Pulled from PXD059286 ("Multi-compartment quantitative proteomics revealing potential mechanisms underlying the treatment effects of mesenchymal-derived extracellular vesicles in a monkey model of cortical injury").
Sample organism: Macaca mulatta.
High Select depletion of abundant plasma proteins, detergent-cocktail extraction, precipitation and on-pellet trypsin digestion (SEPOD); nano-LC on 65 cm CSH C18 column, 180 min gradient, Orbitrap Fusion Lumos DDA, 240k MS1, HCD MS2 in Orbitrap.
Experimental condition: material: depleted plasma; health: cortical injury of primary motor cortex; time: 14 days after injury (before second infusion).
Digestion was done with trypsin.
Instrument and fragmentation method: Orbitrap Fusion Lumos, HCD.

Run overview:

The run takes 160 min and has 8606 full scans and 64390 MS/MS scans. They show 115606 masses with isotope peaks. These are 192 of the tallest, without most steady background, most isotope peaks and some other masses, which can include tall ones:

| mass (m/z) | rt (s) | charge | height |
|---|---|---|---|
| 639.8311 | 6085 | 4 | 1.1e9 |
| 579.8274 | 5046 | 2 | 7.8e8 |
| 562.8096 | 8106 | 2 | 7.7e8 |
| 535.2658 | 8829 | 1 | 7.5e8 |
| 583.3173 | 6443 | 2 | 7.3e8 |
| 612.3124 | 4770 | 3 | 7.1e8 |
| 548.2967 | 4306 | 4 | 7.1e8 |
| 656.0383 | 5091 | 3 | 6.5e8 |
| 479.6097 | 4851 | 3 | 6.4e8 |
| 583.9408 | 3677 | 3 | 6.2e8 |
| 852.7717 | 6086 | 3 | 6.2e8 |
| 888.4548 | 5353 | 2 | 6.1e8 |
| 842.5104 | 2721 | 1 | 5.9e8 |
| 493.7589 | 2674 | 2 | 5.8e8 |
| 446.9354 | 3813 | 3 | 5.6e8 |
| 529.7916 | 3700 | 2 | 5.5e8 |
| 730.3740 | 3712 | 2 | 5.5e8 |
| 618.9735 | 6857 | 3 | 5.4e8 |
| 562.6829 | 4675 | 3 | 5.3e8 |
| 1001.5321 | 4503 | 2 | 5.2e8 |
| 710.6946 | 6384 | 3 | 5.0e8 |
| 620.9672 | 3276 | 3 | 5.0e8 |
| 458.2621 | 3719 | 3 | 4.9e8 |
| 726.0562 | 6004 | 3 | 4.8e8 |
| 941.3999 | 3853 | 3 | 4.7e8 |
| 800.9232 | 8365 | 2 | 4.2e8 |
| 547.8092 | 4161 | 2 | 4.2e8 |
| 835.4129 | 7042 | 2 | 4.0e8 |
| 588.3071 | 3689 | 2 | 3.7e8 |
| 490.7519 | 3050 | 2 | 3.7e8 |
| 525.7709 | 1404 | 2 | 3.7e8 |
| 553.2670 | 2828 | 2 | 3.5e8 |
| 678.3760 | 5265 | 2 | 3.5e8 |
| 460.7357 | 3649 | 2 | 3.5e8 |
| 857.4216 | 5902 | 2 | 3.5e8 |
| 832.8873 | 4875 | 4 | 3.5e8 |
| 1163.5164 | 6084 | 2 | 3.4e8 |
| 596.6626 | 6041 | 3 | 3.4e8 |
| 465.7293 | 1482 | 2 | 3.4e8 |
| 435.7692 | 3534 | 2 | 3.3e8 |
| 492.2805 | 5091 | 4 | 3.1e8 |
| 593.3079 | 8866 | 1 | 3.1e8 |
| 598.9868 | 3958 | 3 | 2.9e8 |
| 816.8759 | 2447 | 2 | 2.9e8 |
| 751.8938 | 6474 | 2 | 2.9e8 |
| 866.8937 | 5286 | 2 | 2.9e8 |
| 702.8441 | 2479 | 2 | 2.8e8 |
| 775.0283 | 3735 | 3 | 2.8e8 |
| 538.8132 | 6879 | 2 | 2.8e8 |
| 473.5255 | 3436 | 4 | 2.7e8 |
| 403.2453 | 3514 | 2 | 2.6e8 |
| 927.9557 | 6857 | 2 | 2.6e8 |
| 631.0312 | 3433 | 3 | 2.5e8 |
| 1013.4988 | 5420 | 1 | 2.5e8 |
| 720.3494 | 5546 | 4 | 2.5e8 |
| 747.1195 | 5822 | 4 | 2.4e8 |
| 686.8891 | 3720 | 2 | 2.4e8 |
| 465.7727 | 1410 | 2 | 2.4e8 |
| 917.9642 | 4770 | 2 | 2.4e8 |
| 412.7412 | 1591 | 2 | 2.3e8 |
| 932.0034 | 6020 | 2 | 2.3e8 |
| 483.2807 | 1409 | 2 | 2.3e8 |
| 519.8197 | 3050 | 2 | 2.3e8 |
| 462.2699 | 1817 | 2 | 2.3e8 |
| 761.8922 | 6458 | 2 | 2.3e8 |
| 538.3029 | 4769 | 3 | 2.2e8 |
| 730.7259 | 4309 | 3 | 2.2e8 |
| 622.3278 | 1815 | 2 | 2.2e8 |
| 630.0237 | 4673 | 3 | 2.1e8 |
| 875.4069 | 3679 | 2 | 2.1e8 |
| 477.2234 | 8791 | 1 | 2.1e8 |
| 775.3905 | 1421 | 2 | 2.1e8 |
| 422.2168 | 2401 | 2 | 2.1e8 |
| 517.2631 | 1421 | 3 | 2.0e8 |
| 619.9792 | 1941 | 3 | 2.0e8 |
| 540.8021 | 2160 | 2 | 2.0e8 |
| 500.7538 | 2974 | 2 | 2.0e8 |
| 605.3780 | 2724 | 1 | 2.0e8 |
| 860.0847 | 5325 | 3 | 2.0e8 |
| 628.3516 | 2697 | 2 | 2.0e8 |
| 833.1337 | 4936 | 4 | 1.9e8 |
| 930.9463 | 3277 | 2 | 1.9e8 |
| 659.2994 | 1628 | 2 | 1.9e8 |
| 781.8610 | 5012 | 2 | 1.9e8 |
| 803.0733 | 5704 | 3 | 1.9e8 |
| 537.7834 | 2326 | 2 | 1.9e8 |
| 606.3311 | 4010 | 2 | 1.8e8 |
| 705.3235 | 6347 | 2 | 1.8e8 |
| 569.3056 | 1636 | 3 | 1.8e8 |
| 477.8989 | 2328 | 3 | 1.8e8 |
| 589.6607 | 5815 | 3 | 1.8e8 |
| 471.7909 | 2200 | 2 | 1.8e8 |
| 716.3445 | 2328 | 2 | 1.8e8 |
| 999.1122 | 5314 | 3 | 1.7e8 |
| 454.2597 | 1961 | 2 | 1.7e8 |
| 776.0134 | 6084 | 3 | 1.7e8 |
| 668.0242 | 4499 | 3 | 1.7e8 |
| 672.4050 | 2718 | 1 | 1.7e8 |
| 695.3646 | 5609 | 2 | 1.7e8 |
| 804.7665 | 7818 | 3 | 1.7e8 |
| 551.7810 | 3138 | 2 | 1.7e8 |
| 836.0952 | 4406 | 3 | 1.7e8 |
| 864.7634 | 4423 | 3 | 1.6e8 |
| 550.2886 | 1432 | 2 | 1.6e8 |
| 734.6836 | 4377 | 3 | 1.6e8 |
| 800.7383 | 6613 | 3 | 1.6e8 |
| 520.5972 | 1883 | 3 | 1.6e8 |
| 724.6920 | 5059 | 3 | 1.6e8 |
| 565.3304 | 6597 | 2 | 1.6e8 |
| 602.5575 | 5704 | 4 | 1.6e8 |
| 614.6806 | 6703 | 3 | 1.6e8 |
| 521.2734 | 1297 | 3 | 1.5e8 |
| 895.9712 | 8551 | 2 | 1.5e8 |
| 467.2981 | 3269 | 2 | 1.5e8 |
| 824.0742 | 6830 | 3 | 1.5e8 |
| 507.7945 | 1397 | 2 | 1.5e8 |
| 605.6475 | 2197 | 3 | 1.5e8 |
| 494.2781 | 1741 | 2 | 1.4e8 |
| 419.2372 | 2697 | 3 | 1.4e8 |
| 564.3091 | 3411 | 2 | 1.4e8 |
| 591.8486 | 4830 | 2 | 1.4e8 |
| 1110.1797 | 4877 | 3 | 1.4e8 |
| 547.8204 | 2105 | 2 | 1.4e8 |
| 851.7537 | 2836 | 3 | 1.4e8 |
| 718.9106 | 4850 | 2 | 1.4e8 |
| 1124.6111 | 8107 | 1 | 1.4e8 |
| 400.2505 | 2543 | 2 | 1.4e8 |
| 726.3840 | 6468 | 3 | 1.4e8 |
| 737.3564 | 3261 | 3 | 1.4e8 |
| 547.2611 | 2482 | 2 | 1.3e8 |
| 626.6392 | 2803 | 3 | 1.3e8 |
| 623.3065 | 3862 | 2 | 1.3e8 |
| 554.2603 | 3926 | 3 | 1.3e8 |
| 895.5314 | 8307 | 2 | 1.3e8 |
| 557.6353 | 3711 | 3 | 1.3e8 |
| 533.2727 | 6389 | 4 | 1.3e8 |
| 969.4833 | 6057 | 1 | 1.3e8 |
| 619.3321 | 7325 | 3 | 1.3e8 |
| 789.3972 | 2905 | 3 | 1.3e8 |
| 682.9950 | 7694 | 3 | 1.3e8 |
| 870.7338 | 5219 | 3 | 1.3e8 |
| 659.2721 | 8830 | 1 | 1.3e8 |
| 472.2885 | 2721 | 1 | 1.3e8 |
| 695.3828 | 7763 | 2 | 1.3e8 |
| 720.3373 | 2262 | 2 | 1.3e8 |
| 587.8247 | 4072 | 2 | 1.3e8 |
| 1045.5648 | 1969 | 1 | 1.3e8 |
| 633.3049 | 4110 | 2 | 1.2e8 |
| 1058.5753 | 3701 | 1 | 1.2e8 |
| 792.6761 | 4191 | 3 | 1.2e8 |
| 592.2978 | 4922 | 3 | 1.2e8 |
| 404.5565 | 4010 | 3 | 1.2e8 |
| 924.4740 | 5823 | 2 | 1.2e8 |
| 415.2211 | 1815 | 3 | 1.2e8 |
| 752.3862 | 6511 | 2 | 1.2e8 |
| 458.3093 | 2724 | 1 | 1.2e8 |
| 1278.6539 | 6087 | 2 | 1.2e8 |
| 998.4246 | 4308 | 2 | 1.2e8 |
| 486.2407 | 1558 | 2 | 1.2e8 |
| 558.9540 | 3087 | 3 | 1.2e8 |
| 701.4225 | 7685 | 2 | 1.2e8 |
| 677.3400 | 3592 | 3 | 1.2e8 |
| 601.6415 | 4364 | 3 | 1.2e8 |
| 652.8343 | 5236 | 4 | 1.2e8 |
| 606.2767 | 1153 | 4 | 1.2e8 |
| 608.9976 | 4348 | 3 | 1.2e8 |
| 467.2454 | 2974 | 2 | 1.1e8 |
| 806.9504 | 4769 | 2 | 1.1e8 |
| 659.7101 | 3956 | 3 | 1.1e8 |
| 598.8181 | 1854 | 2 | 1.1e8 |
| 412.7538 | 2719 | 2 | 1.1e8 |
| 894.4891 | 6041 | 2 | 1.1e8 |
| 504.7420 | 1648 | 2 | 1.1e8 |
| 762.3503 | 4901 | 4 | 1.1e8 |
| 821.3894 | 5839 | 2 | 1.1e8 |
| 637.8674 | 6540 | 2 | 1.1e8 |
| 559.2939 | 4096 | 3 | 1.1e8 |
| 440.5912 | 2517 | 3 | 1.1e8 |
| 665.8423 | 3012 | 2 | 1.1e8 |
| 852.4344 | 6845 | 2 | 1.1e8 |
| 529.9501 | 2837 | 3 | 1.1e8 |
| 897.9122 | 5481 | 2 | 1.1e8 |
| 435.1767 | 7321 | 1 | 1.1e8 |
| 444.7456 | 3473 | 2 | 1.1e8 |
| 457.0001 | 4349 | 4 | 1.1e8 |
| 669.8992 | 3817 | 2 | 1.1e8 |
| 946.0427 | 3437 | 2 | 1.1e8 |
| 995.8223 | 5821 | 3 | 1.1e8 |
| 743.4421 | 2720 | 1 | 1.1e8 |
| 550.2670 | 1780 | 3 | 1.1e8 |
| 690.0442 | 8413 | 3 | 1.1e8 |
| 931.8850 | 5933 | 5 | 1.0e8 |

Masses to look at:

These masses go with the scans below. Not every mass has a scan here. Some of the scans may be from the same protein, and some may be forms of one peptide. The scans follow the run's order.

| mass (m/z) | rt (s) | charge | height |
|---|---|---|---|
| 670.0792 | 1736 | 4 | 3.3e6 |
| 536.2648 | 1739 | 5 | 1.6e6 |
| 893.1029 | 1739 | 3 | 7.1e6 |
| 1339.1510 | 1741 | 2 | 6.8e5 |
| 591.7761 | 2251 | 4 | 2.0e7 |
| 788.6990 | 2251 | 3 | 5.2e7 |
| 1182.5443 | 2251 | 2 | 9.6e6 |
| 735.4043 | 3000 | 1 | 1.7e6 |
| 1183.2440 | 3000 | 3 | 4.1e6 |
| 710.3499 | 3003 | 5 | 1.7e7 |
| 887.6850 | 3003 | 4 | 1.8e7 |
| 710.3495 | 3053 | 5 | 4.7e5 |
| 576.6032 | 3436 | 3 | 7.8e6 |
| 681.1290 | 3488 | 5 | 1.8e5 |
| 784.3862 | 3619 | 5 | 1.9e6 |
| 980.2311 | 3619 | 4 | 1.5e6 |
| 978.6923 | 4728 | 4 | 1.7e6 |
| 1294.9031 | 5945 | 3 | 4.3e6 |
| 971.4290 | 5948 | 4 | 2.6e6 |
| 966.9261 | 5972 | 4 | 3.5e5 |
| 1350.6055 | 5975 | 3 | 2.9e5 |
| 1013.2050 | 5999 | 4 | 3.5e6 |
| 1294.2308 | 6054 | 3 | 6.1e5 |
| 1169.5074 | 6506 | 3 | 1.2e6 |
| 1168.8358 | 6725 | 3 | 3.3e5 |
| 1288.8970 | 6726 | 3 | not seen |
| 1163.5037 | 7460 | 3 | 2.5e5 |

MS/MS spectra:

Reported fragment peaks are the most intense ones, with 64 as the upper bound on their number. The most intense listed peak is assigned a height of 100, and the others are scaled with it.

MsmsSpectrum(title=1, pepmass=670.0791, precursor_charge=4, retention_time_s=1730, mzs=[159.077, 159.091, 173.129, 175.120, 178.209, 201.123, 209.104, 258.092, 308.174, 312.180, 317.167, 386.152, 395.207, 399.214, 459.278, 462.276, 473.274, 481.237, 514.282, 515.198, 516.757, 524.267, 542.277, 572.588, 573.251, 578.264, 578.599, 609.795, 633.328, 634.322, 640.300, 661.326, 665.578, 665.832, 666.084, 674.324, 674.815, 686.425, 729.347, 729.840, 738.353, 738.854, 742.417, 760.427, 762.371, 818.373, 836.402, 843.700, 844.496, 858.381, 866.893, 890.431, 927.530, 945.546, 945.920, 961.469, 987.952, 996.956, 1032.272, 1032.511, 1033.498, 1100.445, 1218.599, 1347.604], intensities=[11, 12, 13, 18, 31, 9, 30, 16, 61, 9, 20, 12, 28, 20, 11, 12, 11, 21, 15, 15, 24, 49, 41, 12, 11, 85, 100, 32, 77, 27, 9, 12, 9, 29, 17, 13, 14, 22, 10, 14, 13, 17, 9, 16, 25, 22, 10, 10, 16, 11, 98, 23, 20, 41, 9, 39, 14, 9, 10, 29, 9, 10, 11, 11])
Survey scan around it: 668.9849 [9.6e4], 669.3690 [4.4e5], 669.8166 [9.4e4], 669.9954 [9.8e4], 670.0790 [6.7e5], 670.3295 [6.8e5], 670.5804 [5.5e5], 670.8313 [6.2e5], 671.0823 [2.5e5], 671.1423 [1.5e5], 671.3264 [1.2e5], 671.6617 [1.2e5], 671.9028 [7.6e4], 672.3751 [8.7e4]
Best candidate: GKKATTVTGTPC(+57.02)QEWAAQEPHSHR (near certain, 99%)
From: Plasminogen (PLG, P12545)
Fragment matches:
- 175.120: y1
- 312.180: y2
- 399.214: y3
- 633.328: y5
- 317.167: y5^2
- 762.371: y6
- 890.431: y7
- 961.469: y8
- 481.237: y8^2
- 1032.511: y9
- 516.757: y9^2
- 1218.599: y10
- 609.795: y10^2
- 674.324: y11^2
- 738.353: y12^2
- 818.373: y13^2
- 866.893: y14^2
- 578.264: y14^3
- 945.920: y16^2
- 686.425: b7
- 844.496: b9
- 945.546: b10
- 473.274: b10^2
- 729.347: y12-18^2
- 729.840: y12-17^2
- 858.381: y14-17^2
- 987.952: y17-17^2
- 927.530: b10-18
- 665.578: precursor-18^4
- 665.832: precursor-17^4
- 159.077: int TG
- 173.129: int TV-28
- 201.123: int TV
- 258.092: int PC(+57.02)
- 386.152: int PC(+57.02)Q
- 515.198: int PC(+57.02)QE
- 159.091: Imm-W
- 578.599: y14^3 isotope
- 666.084: precursor-17^4 isotope
- 738.854: y12^2 isotope

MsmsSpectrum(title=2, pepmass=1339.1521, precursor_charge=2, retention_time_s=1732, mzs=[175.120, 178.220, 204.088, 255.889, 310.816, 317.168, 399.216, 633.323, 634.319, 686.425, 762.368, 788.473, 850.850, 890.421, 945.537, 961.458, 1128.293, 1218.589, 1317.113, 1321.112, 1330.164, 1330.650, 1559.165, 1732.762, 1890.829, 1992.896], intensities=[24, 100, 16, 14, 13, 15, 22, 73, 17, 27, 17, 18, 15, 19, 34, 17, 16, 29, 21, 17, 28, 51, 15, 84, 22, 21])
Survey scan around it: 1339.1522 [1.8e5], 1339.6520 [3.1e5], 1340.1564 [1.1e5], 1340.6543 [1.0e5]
The same neutral mass as scan 1, at another charge and at about the same time. Shared peaks include that scan's b10, y1, y3, y5, y6, y7, y8 and y10.
Best candidate: GKKATTVTGTPC(+57.02)QEWAAQEPHSHR (very likely, 90%)
From: Plasminogen (PLG, P12545)
Fragment matches:
- 175.120: y1
- 399.216: y3
- 633.323: y5
- 762.368: y6
- 890.421: y7
- 961.458: y8
- 1218.589: y10
- 1732.762: y14
- 1890.829: y16
- 686.425: b7
- 945.537: b10
- 1330.164: precursor-18^2
- 1330.650: precursor-17^2

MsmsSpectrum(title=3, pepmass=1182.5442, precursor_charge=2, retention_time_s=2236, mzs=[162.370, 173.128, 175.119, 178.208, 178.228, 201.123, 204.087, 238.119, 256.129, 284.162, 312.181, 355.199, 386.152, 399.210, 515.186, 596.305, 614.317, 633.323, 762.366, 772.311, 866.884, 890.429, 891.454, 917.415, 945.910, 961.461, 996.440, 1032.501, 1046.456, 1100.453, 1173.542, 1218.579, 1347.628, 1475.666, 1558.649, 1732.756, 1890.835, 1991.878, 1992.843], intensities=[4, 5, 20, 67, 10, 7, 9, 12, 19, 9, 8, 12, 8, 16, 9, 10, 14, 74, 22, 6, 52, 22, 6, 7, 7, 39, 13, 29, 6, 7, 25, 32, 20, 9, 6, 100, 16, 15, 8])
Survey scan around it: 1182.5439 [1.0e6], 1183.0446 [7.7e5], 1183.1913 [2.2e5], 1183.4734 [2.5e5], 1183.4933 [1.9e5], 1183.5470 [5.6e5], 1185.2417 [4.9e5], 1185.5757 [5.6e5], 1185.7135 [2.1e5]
Relative to scan 1, this peptide measures about 313.21 Da lighter. Shared peaks include scan 1's y5, y6, y7, y8, y9, y10, y14^2 and y16^2.
Best candidate: ATTVTGTPC(+57.02)QEWAAQEPHSHR (near certain, 99%)
From: Plasminogen (PLG, P12545)
Fragment matches:
- 175.119: y1
- 312.181: y2
- 399.210: y3
- 633.323: y5
- 762.366: y6
- 890.429: y7
- 961.461: y8
- 1032.501: y9
- 1218.579: y10
- 1347.628: y11
- 1475.666: y12
- 1732.756: y14
- 866.884: y14^2
- 917.415: y15^2
- 1890.835: y16
- 945.910: y16^2
- 1991.878: y17
- 996.440: y17^2
- 256.129: b3-18
- 355.199: b4-18
- 614.317: b7-18
- 1173.542: precursor-18^2
- 173.128: int TV-28
- 201.123: int TV
- 386.152: int PC(+57.02)Q
- 772.311: int PC(+57.02)QEWA

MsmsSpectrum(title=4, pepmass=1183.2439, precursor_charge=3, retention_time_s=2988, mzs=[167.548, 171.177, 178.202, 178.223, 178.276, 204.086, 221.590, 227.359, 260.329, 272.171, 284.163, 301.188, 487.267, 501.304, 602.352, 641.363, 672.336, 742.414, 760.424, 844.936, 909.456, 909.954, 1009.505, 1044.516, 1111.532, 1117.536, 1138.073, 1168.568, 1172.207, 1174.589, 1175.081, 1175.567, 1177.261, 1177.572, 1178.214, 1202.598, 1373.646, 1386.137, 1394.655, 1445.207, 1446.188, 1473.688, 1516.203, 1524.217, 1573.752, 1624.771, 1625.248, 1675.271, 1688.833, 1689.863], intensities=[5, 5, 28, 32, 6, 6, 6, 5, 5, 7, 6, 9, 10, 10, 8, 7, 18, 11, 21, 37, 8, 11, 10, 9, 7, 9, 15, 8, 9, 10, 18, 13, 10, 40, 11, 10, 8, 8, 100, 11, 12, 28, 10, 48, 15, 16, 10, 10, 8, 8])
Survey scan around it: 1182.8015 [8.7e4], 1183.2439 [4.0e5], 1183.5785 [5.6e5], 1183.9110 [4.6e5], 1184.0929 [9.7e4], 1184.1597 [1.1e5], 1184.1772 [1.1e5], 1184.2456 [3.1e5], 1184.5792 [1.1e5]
Best candidate: KATTVTGTPC(+57.02)QEWAAQEPHSHRIFTPETNPR (very likely, 90%)
From: Plasminogen (PLG, P12545)
Fragment matches:
- 272.171: y2
- 487.267: y4
- 844.936: y14^2
- 909.456: y15^2
- 1044.516: y18^2
- 1394.655: y23^2
- 1473.688: y25^2
- 1524.217: y26^2
- 1573.752: y27^2
- 301.188: b3
- 501.304: b5
- 602.352: b6
- 760.424: b8
- 1386.137: y23-17^2
- 284.163: b3-17
- 641.363: b7-18
- 742.414: b8-18
- 1177.572: precursor-17^3
- 909.954: y15^2 isotope

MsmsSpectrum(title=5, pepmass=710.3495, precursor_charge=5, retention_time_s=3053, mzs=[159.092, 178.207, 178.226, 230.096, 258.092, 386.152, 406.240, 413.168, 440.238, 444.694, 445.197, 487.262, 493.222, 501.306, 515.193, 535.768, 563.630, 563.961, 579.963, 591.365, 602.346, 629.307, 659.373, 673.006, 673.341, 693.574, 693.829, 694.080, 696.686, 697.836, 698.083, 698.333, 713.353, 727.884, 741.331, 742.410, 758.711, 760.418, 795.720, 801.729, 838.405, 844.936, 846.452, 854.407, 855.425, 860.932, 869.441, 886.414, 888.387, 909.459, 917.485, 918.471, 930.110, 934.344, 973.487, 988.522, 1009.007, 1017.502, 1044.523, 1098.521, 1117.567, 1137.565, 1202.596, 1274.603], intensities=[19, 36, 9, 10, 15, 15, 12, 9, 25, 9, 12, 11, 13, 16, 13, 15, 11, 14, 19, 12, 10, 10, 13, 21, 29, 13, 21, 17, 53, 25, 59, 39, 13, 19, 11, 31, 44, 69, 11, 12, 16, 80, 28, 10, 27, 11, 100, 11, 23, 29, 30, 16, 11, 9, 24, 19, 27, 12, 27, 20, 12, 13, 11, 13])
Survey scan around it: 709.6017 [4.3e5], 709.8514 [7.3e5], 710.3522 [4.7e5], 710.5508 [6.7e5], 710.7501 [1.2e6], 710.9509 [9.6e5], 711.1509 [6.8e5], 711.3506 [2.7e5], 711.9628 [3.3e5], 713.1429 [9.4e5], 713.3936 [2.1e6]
Same neutral mass as scan 4, at another charge. Recurring here: scan 4's b5, b6, b8, y4, y14^2, y15^2 and y18^2.
Best candidate: KATTVTGTPC(+57.02)QEWAAQEPHSHRIFTPETNPR (near certain, 99%)
From: Plasminogen (PLG, P12545)
Fragment matches:
- 487.262: y4
- 713.353: y6
- 727.884: y12^2
- 844.936: y14^2
- 563.630: y14^3
- 909.459: y15^2
- 973.487: y16^2
- 1009.007: y17^2
- 673.006: y17^3
- 1044.523: y18^2
- 696.686: y18^3
- 1137.565: y19^2
- 758.711: y19^3
- 801.729: y20^3
- 930.110: y23^3
- 501.306: b5
- 602.346: b6
- 659.373: b7
- 760.418: b8
- 1017.502: b10
- 1274.603: b12
- 742.410: b8-18
- 230.096: int PC(+57.02)-28
- 258.092: int PC(+57.02)
- 386.152: int PC(+57.02)Q
- 515.193: int PC(+57.02)QE
- 159.092: Imm-W
- 563.961: y14^3 isotope
- 673.341: y17^3 isotope

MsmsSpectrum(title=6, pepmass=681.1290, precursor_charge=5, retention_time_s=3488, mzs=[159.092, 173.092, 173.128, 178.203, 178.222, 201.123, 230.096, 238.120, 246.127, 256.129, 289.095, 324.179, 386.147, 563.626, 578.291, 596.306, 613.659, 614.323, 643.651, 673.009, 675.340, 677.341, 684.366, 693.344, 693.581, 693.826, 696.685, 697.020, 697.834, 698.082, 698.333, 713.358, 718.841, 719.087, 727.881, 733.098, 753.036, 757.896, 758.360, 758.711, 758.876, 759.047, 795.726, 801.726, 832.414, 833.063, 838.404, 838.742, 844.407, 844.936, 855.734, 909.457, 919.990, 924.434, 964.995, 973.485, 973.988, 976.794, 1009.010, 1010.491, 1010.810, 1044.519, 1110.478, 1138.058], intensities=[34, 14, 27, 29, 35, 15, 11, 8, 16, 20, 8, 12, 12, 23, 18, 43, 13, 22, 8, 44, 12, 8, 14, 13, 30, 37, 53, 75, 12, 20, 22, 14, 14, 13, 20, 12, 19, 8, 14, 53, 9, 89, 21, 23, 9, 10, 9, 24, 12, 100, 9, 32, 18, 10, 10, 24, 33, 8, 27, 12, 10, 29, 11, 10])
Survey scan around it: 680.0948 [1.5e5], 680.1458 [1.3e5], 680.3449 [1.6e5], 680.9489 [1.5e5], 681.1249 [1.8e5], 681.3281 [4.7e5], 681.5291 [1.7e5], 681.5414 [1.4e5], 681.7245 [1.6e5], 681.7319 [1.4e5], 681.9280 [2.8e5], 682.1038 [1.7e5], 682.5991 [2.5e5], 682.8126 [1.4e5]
Best candidate: unidentified

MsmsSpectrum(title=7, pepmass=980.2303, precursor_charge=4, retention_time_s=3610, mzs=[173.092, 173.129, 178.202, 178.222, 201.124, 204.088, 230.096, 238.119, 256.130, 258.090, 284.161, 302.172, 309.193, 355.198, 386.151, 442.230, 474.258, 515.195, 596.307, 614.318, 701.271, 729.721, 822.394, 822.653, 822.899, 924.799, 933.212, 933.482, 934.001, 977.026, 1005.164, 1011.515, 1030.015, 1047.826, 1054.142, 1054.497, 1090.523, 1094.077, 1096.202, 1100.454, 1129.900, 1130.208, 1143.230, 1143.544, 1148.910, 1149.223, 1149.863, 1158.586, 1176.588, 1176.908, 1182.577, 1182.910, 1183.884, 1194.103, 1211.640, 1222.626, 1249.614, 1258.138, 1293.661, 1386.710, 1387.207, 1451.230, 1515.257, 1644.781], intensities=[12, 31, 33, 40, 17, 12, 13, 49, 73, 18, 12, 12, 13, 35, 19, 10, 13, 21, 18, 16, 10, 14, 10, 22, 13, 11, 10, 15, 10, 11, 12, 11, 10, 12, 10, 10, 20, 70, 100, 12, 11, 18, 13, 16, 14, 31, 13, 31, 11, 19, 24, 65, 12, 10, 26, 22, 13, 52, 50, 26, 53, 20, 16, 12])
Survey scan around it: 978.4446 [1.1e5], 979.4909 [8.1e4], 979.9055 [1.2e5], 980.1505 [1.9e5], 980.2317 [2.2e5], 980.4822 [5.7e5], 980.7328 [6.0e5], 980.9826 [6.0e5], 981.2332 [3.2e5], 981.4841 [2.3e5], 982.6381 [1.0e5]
Best candidate: ATTVTGTPC(+57.02)QEWAAQEPHSHRIFTPETNPRAGLEK (very likely, 90%)
From: Plasminogen (PLG, P12545)
Fragment matches:
- 1211.640: y11
- 977.026: y17^2
- 1094.077: y19^2
- 729.721: y19^3
- 1158.586: y20^2
- 1222.626: y21^2
- 1258.138: y22^2
- 1293.661: y23^2
- 1386.710: y24^2
- 924.799: y24^3
- 1451.230: y25^2
- 1515.257: y26^2
- 1096.202: y28^3
- 1129.900: y29^3
- 1182.577: y31^3
- 173.092: b2
- 474.258: b5
- 256.130: b3-18
- 355.198: b4-18
- 614.318: b7-18
- 173.129: int TV-28
- 201.124: int TV
- 230.096: int PC(+57.02)-28
- 258.090: int PC(+57.02)
- 284.161: int TTV-18
- 302.172: int TTV
- 386.151: int PC(+57.02)Q
- 515.195: int PC(+57.02)QE
- 701.271: int PC(+57.02)QEW
- 1182.910: y31^3 isotope
- 1387.207: y24^2 isotope

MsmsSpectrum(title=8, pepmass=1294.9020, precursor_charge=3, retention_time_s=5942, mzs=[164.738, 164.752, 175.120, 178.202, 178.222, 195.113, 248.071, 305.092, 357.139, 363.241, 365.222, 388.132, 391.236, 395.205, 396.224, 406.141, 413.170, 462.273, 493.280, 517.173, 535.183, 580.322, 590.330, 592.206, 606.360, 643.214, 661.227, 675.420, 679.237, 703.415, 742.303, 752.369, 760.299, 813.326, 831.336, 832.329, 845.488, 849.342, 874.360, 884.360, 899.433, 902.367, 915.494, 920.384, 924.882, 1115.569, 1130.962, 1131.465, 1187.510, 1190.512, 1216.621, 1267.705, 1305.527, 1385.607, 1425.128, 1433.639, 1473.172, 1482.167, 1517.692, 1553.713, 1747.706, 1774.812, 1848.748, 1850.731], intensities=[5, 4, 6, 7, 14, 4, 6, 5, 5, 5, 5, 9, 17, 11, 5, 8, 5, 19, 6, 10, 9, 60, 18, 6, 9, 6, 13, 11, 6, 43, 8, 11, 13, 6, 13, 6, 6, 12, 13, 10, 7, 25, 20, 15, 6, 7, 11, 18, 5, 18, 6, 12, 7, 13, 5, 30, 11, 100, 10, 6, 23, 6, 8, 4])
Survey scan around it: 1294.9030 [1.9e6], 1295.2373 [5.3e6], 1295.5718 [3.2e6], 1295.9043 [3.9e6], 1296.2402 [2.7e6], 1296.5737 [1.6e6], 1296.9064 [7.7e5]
Best candidate: C(+57.02)SGTEGSVAAPPPVAQLPDAETPSEEDC(+57.02)MFGN(+0.98)GKGYR (near certain, 98%)
From: Plasminogen (PLG, P12545)
Fragment matches:
- 175.120: y1
- 395.205: y3
- 580.322: y5
- 752.369: y7
- 899.433: y8
- 1190.512: y10
- 1305.527: y11
- 1747.706: y15
- 874.360: y15^2
- 1848.748: y16
- 924.882: y16^2
- 1130.962: y20^2
- 1187.510: y21^2
- 1433.639: y26^2
- 1482.167: y27^2
- 1517.692: y28^2
- 248.071: b2
- 305.092: b3
- 406.141: b4
- 535.183: b5
- 592.206: b6
- 679.237: b7
- 849.342: b9
- 920.384: b10
- 1425.128: y26-17^2
- 1473.172: y27-18^2
- 388.132: b4-18
- 517.173: b5-18
- 661.227: b7-18
- 760.299: b8-18
- 831.336: b9-18
- 902.367: b10-18
- 195.113: int PP
- 365.222: int PPVA
- 391.236: int PPPV
- 396.224: int PVAQ
- 413.170: int PDAE
- 462.273: int PPPVA
- 493.280: int PPVAQ
- 590.330: int PPPVAQ
- 606.360: int PPVAQL
- 1131.465: y20^2 isotope

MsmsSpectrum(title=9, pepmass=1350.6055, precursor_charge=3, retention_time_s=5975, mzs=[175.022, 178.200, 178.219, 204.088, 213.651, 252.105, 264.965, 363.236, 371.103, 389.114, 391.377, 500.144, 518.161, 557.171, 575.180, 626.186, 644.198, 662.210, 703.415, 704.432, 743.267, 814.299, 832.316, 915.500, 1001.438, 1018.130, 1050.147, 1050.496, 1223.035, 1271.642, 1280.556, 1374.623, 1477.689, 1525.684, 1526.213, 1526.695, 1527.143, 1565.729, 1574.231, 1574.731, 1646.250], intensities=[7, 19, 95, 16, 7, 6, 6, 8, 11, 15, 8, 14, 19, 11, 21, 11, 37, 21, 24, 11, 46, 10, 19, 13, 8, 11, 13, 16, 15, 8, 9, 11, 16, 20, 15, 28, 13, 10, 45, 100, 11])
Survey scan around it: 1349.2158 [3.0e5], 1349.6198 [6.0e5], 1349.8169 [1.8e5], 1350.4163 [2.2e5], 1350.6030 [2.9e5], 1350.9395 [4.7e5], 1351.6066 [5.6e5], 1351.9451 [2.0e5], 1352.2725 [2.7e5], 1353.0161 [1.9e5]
Best candidate: C(+39.99)SGTEGSVAAPPPVAQLPDAETPSEEDC(+57.02)MFGNGKGYRGK (long shot, 35%)
From: Plasminogen (PLG, P12545), if the peptide is right
Fragment matches:
- 1374.623: y12
- 1223.035: y22^2
- 1525.684: y28^2
- 1574.231: y29^2
- 389.114: b4
- 518.161: b5
- 575.180: b6
- 662.210: b7
- 832.316: b9
- 1565.729: y29-17^2
- 371.103: b4-18
- 500.144: b5-18
- 557.171: b6-18
- 644.198: b7-18
- 743.267: b8-18
- 814.299: b9-18
- 1574.731: y29^2 isotope

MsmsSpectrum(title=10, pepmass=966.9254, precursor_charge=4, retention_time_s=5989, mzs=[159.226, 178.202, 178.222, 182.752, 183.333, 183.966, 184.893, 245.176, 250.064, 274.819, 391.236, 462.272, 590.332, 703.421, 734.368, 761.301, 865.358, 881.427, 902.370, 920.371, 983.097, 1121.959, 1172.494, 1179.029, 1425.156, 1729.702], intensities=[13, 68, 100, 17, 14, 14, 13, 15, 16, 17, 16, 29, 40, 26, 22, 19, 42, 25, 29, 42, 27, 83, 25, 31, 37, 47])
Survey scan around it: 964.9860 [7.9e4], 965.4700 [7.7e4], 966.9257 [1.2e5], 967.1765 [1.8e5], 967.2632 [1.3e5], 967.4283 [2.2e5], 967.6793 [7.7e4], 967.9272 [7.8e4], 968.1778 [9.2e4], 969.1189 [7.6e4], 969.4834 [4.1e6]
Best candidate: C(+57.02)SGTEGSVAAPPPVAQLPDAETPSEEDC(+57.02)MFGN(-17.03)GKGYR (long shot, 35%)
From: Plasminogen (PLG, P12545), if the peptide is right
Fragment matches:
- 734.368: y7
- 881.427: y8
- 1172.494: y10
- 1729.702: y15
- 865.358: y15^2
- 1121.959: y20^2
- 920.371: b10
- 902.370: b10-18
- 391.236: int PPPV
- 462.272: int PPPVA
- 590.332: int PPPVAQ

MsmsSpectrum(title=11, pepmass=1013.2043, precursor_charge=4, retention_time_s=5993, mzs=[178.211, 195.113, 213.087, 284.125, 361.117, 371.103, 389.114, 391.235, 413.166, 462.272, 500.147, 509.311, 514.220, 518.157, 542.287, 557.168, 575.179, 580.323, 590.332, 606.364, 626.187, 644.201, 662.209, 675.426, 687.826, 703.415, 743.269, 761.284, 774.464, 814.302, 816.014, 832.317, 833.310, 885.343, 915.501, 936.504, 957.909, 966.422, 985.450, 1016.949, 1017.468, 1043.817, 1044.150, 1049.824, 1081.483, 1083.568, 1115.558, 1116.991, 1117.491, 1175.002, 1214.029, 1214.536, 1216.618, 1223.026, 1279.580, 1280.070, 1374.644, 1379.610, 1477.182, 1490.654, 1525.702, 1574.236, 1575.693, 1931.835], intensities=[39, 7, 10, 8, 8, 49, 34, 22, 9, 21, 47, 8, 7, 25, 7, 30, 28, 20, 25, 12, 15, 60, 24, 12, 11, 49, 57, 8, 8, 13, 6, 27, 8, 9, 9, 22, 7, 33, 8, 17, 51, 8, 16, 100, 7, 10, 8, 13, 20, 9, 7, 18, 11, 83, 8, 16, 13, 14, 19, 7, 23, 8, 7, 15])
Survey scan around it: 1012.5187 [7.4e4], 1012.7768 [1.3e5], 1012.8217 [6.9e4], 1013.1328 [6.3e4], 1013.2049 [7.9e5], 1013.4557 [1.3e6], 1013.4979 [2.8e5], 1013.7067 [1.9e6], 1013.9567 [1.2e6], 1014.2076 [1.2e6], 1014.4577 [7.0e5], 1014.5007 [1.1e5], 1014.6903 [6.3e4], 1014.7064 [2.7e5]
Best candidate: C(+39.99)SGTEGSVAAPPPVAQLPDAETPSEEDC(+57.02)MFGNGKGYRGK (likely, 70%)
From: Plasminogen (PLG, P12545), if the peptide is right
Fragment matches:
- 580.323: y5
- 936.504: y9
- 1083.568: y10
- 542.287: y10^2
- 1374.644: y12
- 687.826: y12^2
- 1931.835: y17
- 966.422: y17^2
- 1016.949: y18^2
- 1081.483: y19^2
- 1116.991: y20^2
- 1223.026: y22^2
- 1279.580: y23^2
- 1477.182: y27^2
- 1525.702: y28^2
- 1017.468: y28^3
- 1574.236: y29^2
- 1049.824: y29^3
- 389.114: b4
- 518.157: b5
- 575.179: b6
- 662.209: b7
- 761.284: b8
- 832.317: b9
- 957.909: y17-17^2
- 1214.029: y22-18^2
- 371.103: b4-18
- 500.147: b5-18
- 557.168: b6-18
- 644.201: b7-18
- 743.269: b8-18
- 814.302: b9-18
- 885.343: b10-18
- 361.117: a4
- 195.113: int PP
- 213.087: int PD
- 284.125: int PDA
- 391.235: int PPPV
- 413.166: int PDAE
- 462.272: int PPPVA
- 509.311: int PVAQL
- 514.220: int PDAET
- 590.332: int PPPVAQ
- 606.364: int PPVAQL
- 1117.491: y20^2 isotope
- 1214.536: y22-18^2 isotope

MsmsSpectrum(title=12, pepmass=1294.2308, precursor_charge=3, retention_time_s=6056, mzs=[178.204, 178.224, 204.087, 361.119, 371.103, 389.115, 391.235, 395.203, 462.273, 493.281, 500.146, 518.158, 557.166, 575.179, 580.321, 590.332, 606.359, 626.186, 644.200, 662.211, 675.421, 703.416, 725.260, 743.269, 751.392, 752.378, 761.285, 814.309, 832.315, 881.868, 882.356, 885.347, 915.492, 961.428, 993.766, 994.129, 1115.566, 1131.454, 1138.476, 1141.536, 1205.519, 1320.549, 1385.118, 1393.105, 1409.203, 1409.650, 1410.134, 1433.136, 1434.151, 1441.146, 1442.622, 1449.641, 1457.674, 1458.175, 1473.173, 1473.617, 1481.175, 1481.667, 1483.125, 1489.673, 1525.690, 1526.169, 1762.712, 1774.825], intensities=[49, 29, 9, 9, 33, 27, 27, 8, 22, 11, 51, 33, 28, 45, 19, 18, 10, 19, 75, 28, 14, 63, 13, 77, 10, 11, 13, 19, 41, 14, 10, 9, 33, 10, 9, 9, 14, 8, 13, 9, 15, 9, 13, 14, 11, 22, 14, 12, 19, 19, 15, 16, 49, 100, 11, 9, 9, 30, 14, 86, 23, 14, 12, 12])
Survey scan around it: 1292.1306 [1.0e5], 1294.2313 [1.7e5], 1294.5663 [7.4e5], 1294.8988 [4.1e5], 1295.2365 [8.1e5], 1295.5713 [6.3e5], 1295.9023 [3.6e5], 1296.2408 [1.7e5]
Best candidate: C(+39.99)SGTEGSVAAPPPVAQLPDAETPSEEDC(+57.02)M(+15.99)FGNGKGYR (long shot, 35%)
From: Plasminogen (PLG, P12545), if the peptide is right
Fragment matches:
- 395.203: y3
- 580.321: y5
- 751.392: y7
- 1205.519: y10
- 1320.549: y11
- 1762.712: y15
- 881.868: y15^2
- 1138.476: y20^2
- 1441.146: y26^2
- 1489.673: y27^2
- 389.115: b4
- 518.158: b5
- 575.179: b6
- 662.211: b7
- 761.285: b8
- 832.315: b9
- 1457.674: y27-64^2
- 1481.175: y27-17^2
- 371.103: b4-18
- 500.146: b5-18
- 557.166: b6-18
- 644.200: b7-18
- 743.269: b8-18
- 814.309: b9-18
- 885.347: b10-18
- 361.119: a4
- 391.235: int PPPV
- 462.273: int PPPVA
- 493.281: int PPVAQ
- 590.332: int PPPVAQ
- 606.359: int PPVAQL
- 1458.175: y27-64^2 isotope
- 1481.667: y27-17^2 isotope

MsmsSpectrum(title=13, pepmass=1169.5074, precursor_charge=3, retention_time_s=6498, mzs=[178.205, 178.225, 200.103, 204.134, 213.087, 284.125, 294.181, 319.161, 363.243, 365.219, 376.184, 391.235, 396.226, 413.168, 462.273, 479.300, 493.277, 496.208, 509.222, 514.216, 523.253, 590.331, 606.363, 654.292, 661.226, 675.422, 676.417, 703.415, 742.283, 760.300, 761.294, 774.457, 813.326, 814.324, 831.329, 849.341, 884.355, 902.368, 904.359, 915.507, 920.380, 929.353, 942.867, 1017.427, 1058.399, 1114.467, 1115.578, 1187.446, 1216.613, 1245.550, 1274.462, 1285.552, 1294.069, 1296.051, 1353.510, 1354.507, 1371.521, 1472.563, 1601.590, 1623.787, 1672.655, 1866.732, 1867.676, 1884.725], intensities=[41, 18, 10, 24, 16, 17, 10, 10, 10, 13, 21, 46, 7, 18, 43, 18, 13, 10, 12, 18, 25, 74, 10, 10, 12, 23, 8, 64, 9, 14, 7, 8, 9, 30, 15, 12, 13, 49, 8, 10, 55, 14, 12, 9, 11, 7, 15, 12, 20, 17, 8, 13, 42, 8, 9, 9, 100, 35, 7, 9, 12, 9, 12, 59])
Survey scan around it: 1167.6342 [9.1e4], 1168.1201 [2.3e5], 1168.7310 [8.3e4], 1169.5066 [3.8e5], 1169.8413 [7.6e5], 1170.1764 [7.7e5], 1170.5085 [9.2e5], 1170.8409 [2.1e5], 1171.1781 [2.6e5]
Relative to scan 8, the neutral mass is about 376.18 Da lighter. Shared peaks include that scan's b9 and b10. Shifted by that mass: scan 8's y5 to 204.134 (y2 here), y7 to 376.184 (y4 here), y8 to 523.253 (y5 here), y10 to 814.324 (y7 here), y11 to 929.353 (y8 here).
Best candidate: C(+57.02)SGTEGSVAAPPPVAQLPDAETPSEEDC(+57.02)MFGN(+0.98)GK (near certain, 99%)
From: Plasminogen (PLG, P12545)
Fragment matches:
- 204.134: y2
- 319.161: y3
- 376.184: y4
- 523.253: y5
- 654.292: y6
- 814.324: y7
- 929.353: y8
- 1058.399: y9
- 1187.446: y10
- 1274.462: y11
- 1371.521: y12
- 1472.563: y13
- 1601.590: y14
- 1672.655: y15
- 1884.725: y17
- 942.867: y17^2
- 1245.550: y23^2
- 1294.069: y24^2
- 849.341: b9
- 920.380: b10
- 1017.427: b11
- 1114.467: b12
- 1353.510: y12-18
- 1354.507: y12-17
- 1866.732: y17-18
- 1867.676: y17-17
- 1285.552: y24-17^2
- 661.226: b7-18
- 760.300: b8-18
- 831.329: b9-18
- 902.368: b10-18
- 200.103: int AQ
- 213.087: int PD
- 284.125: int PDA
- 294.181: int PPV
- 365.219: int PPVA
- 391.235: int PPPV
- 396.226: int PVAQ
- 413.168: int PDAE
- 462.273: int PPPVA
- 493.277: int PPVAQ
- 514.216: int PDAET
- 590.331: int PPPVAQ
- 606.363: int PPVAQL

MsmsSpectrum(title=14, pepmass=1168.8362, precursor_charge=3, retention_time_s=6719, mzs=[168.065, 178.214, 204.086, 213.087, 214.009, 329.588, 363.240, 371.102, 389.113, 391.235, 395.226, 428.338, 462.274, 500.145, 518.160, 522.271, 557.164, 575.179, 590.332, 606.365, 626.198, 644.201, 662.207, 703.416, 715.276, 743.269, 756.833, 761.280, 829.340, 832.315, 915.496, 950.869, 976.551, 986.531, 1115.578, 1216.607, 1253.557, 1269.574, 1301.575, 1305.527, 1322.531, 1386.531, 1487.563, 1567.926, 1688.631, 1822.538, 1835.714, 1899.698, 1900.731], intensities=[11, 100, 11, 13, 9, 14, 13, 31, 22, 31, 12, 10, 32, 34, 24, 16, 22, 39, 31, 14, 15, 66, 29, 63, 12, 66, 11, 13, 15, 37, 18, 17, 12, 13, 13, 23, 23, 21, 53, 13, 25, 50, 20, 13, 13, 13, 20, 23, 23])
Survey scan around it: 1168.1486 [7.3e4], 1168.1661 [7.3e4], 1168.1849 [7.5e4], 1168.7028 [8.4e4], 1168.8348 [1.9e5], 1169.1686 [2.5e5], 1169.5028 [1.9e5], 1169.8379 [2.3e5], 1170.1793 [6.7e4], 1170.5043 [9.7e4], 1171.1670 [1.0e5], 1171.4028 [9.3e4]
Best candidate: C(+39.99)SGTEGSVAAPPPVAQLPDAETPSEEDC(+57.02)M(+15.99)FGNGK (long shot, 35%)
From: Plasminogen (PLG, P12545), if the peptide is right
Fragment matches:
- 522.271: y5
- 829.340: y7
- 1386.531: y12
- 1487.563: y13
- 1301.575: y24^2
- 389.113: b4
- 518.160: b5
- 575.179: b6
- 662.207: b7
- 761.280: b8
- 832.315: b9
- 1322.531: y12-64
- 1269.574: y24-64^2
- 371.102: b4-18
- 500.145: b5-18
- 557.164: b6-18
- 644.201: b7-18
- 743.269: b8-18
- 213.087: int PD
- 391.235: int PPPV
- 462.274: int PPPVA
- 590.332: int PPPVAQ
- 606.365: int PPVAQL

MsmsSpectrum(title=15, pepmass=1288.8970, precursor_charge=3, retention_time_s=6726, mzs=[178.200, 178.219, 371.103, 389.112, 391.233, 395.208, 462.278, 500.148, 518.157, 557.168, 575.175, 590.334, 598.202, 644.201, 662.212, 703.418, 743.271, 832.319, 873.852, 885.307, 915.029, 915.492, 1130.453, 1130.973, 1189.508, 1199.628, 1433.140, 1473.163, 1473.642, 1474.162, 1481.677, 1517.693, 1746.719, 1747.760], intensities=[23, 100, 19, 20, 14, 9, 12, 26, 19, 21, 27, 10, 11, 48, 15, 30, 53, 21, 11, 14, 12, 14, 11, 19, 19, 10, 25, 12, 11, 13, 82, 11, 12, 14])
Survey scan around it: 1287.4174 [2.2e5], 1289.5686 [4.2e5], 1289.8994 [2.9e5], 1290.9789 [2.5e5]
Best candidate: C(+39.99)SGTEGSVAAPPPVAQLPDAETPSEEDC(+57.02)MFGNGKGYR (long shot, 35%)
From: Plasminogen (PLG, P12545), if the peptide is right
Fragment matches:
- 395.208: y3
- 1189.508: y10
- 1746.719: y15
- 873.852: y15^2
- 1130.453: y20^2
- 1433.140: y26^2
- 1481.677: y27^2
- 389.112: b4
- 518.157: b5
- 575.175: b6
- 662.212: b7
- 832.319: b9
- 1473.163: y27-17^2
- 371.103: b4-18
- 500.148: b5-18
- 557.168: b6-18
- 644.201: b7-18
- 743.271: b8-18
- 391.233: int PPPV

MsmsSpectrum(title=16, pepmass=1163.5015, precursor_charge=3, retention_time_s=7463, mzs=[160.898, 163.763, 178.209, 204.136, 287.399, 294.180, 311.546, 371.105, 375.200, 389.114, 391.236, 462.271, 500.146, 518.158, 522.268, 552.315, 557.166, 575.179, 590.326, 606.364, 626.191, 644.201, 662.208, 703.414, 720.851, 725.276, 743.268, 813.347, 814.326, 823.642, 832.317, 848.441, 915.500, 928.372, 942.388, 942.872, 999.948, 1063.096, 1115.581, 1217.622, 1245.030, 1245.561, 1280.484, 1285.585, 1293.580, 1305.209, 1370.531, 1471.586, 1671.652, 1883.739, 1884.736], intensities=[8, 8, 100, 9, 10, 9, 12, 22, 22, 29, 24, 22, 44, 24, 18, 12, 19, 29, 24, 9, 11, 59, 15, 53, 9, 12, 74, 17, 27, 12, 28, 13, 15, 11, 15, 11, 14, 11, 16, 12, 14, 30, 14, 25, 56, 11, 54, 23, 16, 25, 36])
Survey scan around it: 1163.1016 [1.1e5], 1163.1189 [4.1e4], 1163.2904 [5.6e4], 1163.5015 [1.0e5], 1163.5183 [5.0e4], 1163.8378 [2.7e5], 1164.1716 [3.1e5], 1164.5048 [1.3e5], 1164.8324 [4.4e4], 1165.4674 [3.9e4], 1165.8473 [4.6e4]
Best candidate: C(+39.99)SGTEGSVAAPPPVAQLPDAETPSEEDC(+57.02)MFGNGK (long shot, 35%)
From: Plasminogen (PLG, P12545), if the peptide is right
Fragment matches:
- 204.136: y2
- 375.200: y4
- 522.268: y5
- 813.347: y7
- 928.372: y8
- 1370.531: y12
- 1471.586: y13
- 1671.652: y15
- 1883.739: y17
- 942.388: y17^2
- 389.114: b4
- 518.158: b5
- 575.179: b6
- 662.208: b7
- 832.317: b9
- 1293.580: b14
- 371.105: b4-18
- 500.146: b5-18
- 557.166: b6-18
- 644.201: b7-18
- 743.268: b8-18
- 294.180: int PPV
- 391.236: int PPPV
- 462.271: int PPPVA
- 606.364: int PPVAQL
- 1884.736: y17 isotope

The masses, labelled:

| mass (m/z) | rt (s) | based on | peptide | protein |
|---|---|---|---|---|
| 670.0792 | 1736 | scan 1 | GKKATTVTGTPC(+57.02)QEWAAQEPHSHR | PLG |
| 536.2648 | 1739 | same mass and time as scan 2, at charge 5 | GKKATTVTGTPC(+57.02)QEWAAQEPHSHR | PLG |
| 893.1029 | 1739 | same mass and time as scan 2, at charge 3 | GKKATTVTGTPC(+57.02)QEWAAQEPHSHR | PLG |
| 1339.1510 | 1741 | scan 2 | GKKATTVTGTPC(+57.02)QEWAAQEPHSHR | PLG |
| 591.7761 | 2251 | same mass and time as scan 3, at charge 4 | ATTVTGTPC(+57.02)QEWAAQEPHSHR | PLG |
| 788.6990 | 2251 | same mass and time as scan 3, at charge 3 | ATTVTGTPC(+57.02)QEWAAQEPHSHR | PLG |
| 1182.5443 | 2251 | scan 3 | ATTVTGTPC(+57.02)QEWAAQEPHSHR | PLG |
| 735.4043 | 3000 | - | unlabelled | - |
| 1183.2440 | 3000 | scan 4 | KATTVTGTPC(+57.02)QEWAAQEPHSHRIFTPETNPR | PLG |
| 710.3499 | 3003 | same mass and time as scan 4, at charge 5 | KATTVTGTPC(+57.02)QEWAAQEPHSHRIFTPETNPR | PLG |
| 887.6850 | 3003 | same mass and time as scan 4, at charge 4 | KATTVTGTPC(+57.02)QEWAAQEPHSHRIFTPETNPR | PLG |
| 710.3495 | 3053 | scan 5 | KATTVTGTPC(+57.02)QEWAAQEPHSHRIFTPETNPR | PLG |
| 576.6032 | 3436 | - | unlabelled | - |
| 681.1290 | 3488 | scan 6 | unlabelled | - |
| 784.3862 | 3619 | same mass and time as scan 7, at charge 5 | ATTVTGTPC(+57.02)QEWAAQEPHSHRIFTPETNPRAGLEK | PLG |
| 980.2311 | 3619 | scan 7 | ATTVTGTPC(+57.02)QEWAAQEPHSHRIFTPETNPRAGLEK | PLG |
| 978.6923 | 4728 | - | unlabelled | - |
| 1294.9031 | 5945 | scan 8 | C(+57.02)SGTEGSVAAPPPVAQLPDAETPSEEDC(+57.02)MFGN(+0.98)GKGYR | PLG |
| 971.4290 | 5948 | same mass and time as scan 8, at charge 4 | C(+57.02)SGTEGSVAAPPPVAQLPDAETPSEEDC(+57.02)MFGN(+0.98)GKGYR | PLG |
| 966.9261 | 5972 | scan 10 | C(+57.02)SGTEGSVAAPPPVAQLPDAETPSEEDC(+57.02)MFGN(-17.03)GKGYR (only a guess) | PLG, if the peptide is right |
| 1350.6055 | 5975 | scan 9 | C(+39.99)SGTEGSVAAPPPVAQLPDAETPSEEDC(+57.02)MFGNGKGYRGK (only a guess) | PLG, if the peptide is right |
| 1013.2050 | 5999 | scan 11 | C(+39.99)SGTEGSVAAPPPVAQLPDAETPSEEDC(+57.02)MFGNGKGYRGK (uncertain) | PLG, if the peptide is right |
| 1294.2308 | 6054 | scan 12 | C(+39.99)SGTEGSVAAPPPVAQLPDAETPSEEDC(+57.02)M(+15.99)FGNGKGYR (only a guess) | PLG, if the peptide is right |
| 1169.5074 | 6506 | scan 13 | C(+57.02)SGTEGSVAAPPPVAQLPDAETPSEEDC(+57.02)MFGN(+0.98)GK | PLG |
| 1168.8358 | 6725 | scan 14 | C(+39.99)SGTEGSVAAPPPVAQLPDAETPSEEDC(+57.02)M(+15.99)FGNGK (only a guess) | PLG, if the peptide is right |
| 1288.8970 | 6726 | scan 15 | C(+39.99)SGTEGSVAAPPPVAQLPDAETPSEEDC(+57.02)MFGNGKGYR (only a guess) | PLG, if the peptide is right |
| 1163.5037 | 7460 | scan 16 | C(+39.99)SGTEGSVAAPPPVAQLPDAETPSEEDC(+57.02)MFGNGK (only a guess) | PLG, if the peptide is right |

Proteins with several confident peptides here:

- Scans 1, 2, 3, 4, 5, 7, 8 and 13: 6 peptides of Plasminogen (PLG, P12545). These scans cover residues 454-528 of its 810 residues. Scans 9, 10, 11, 12, 14, 15 and 16 may belong here too.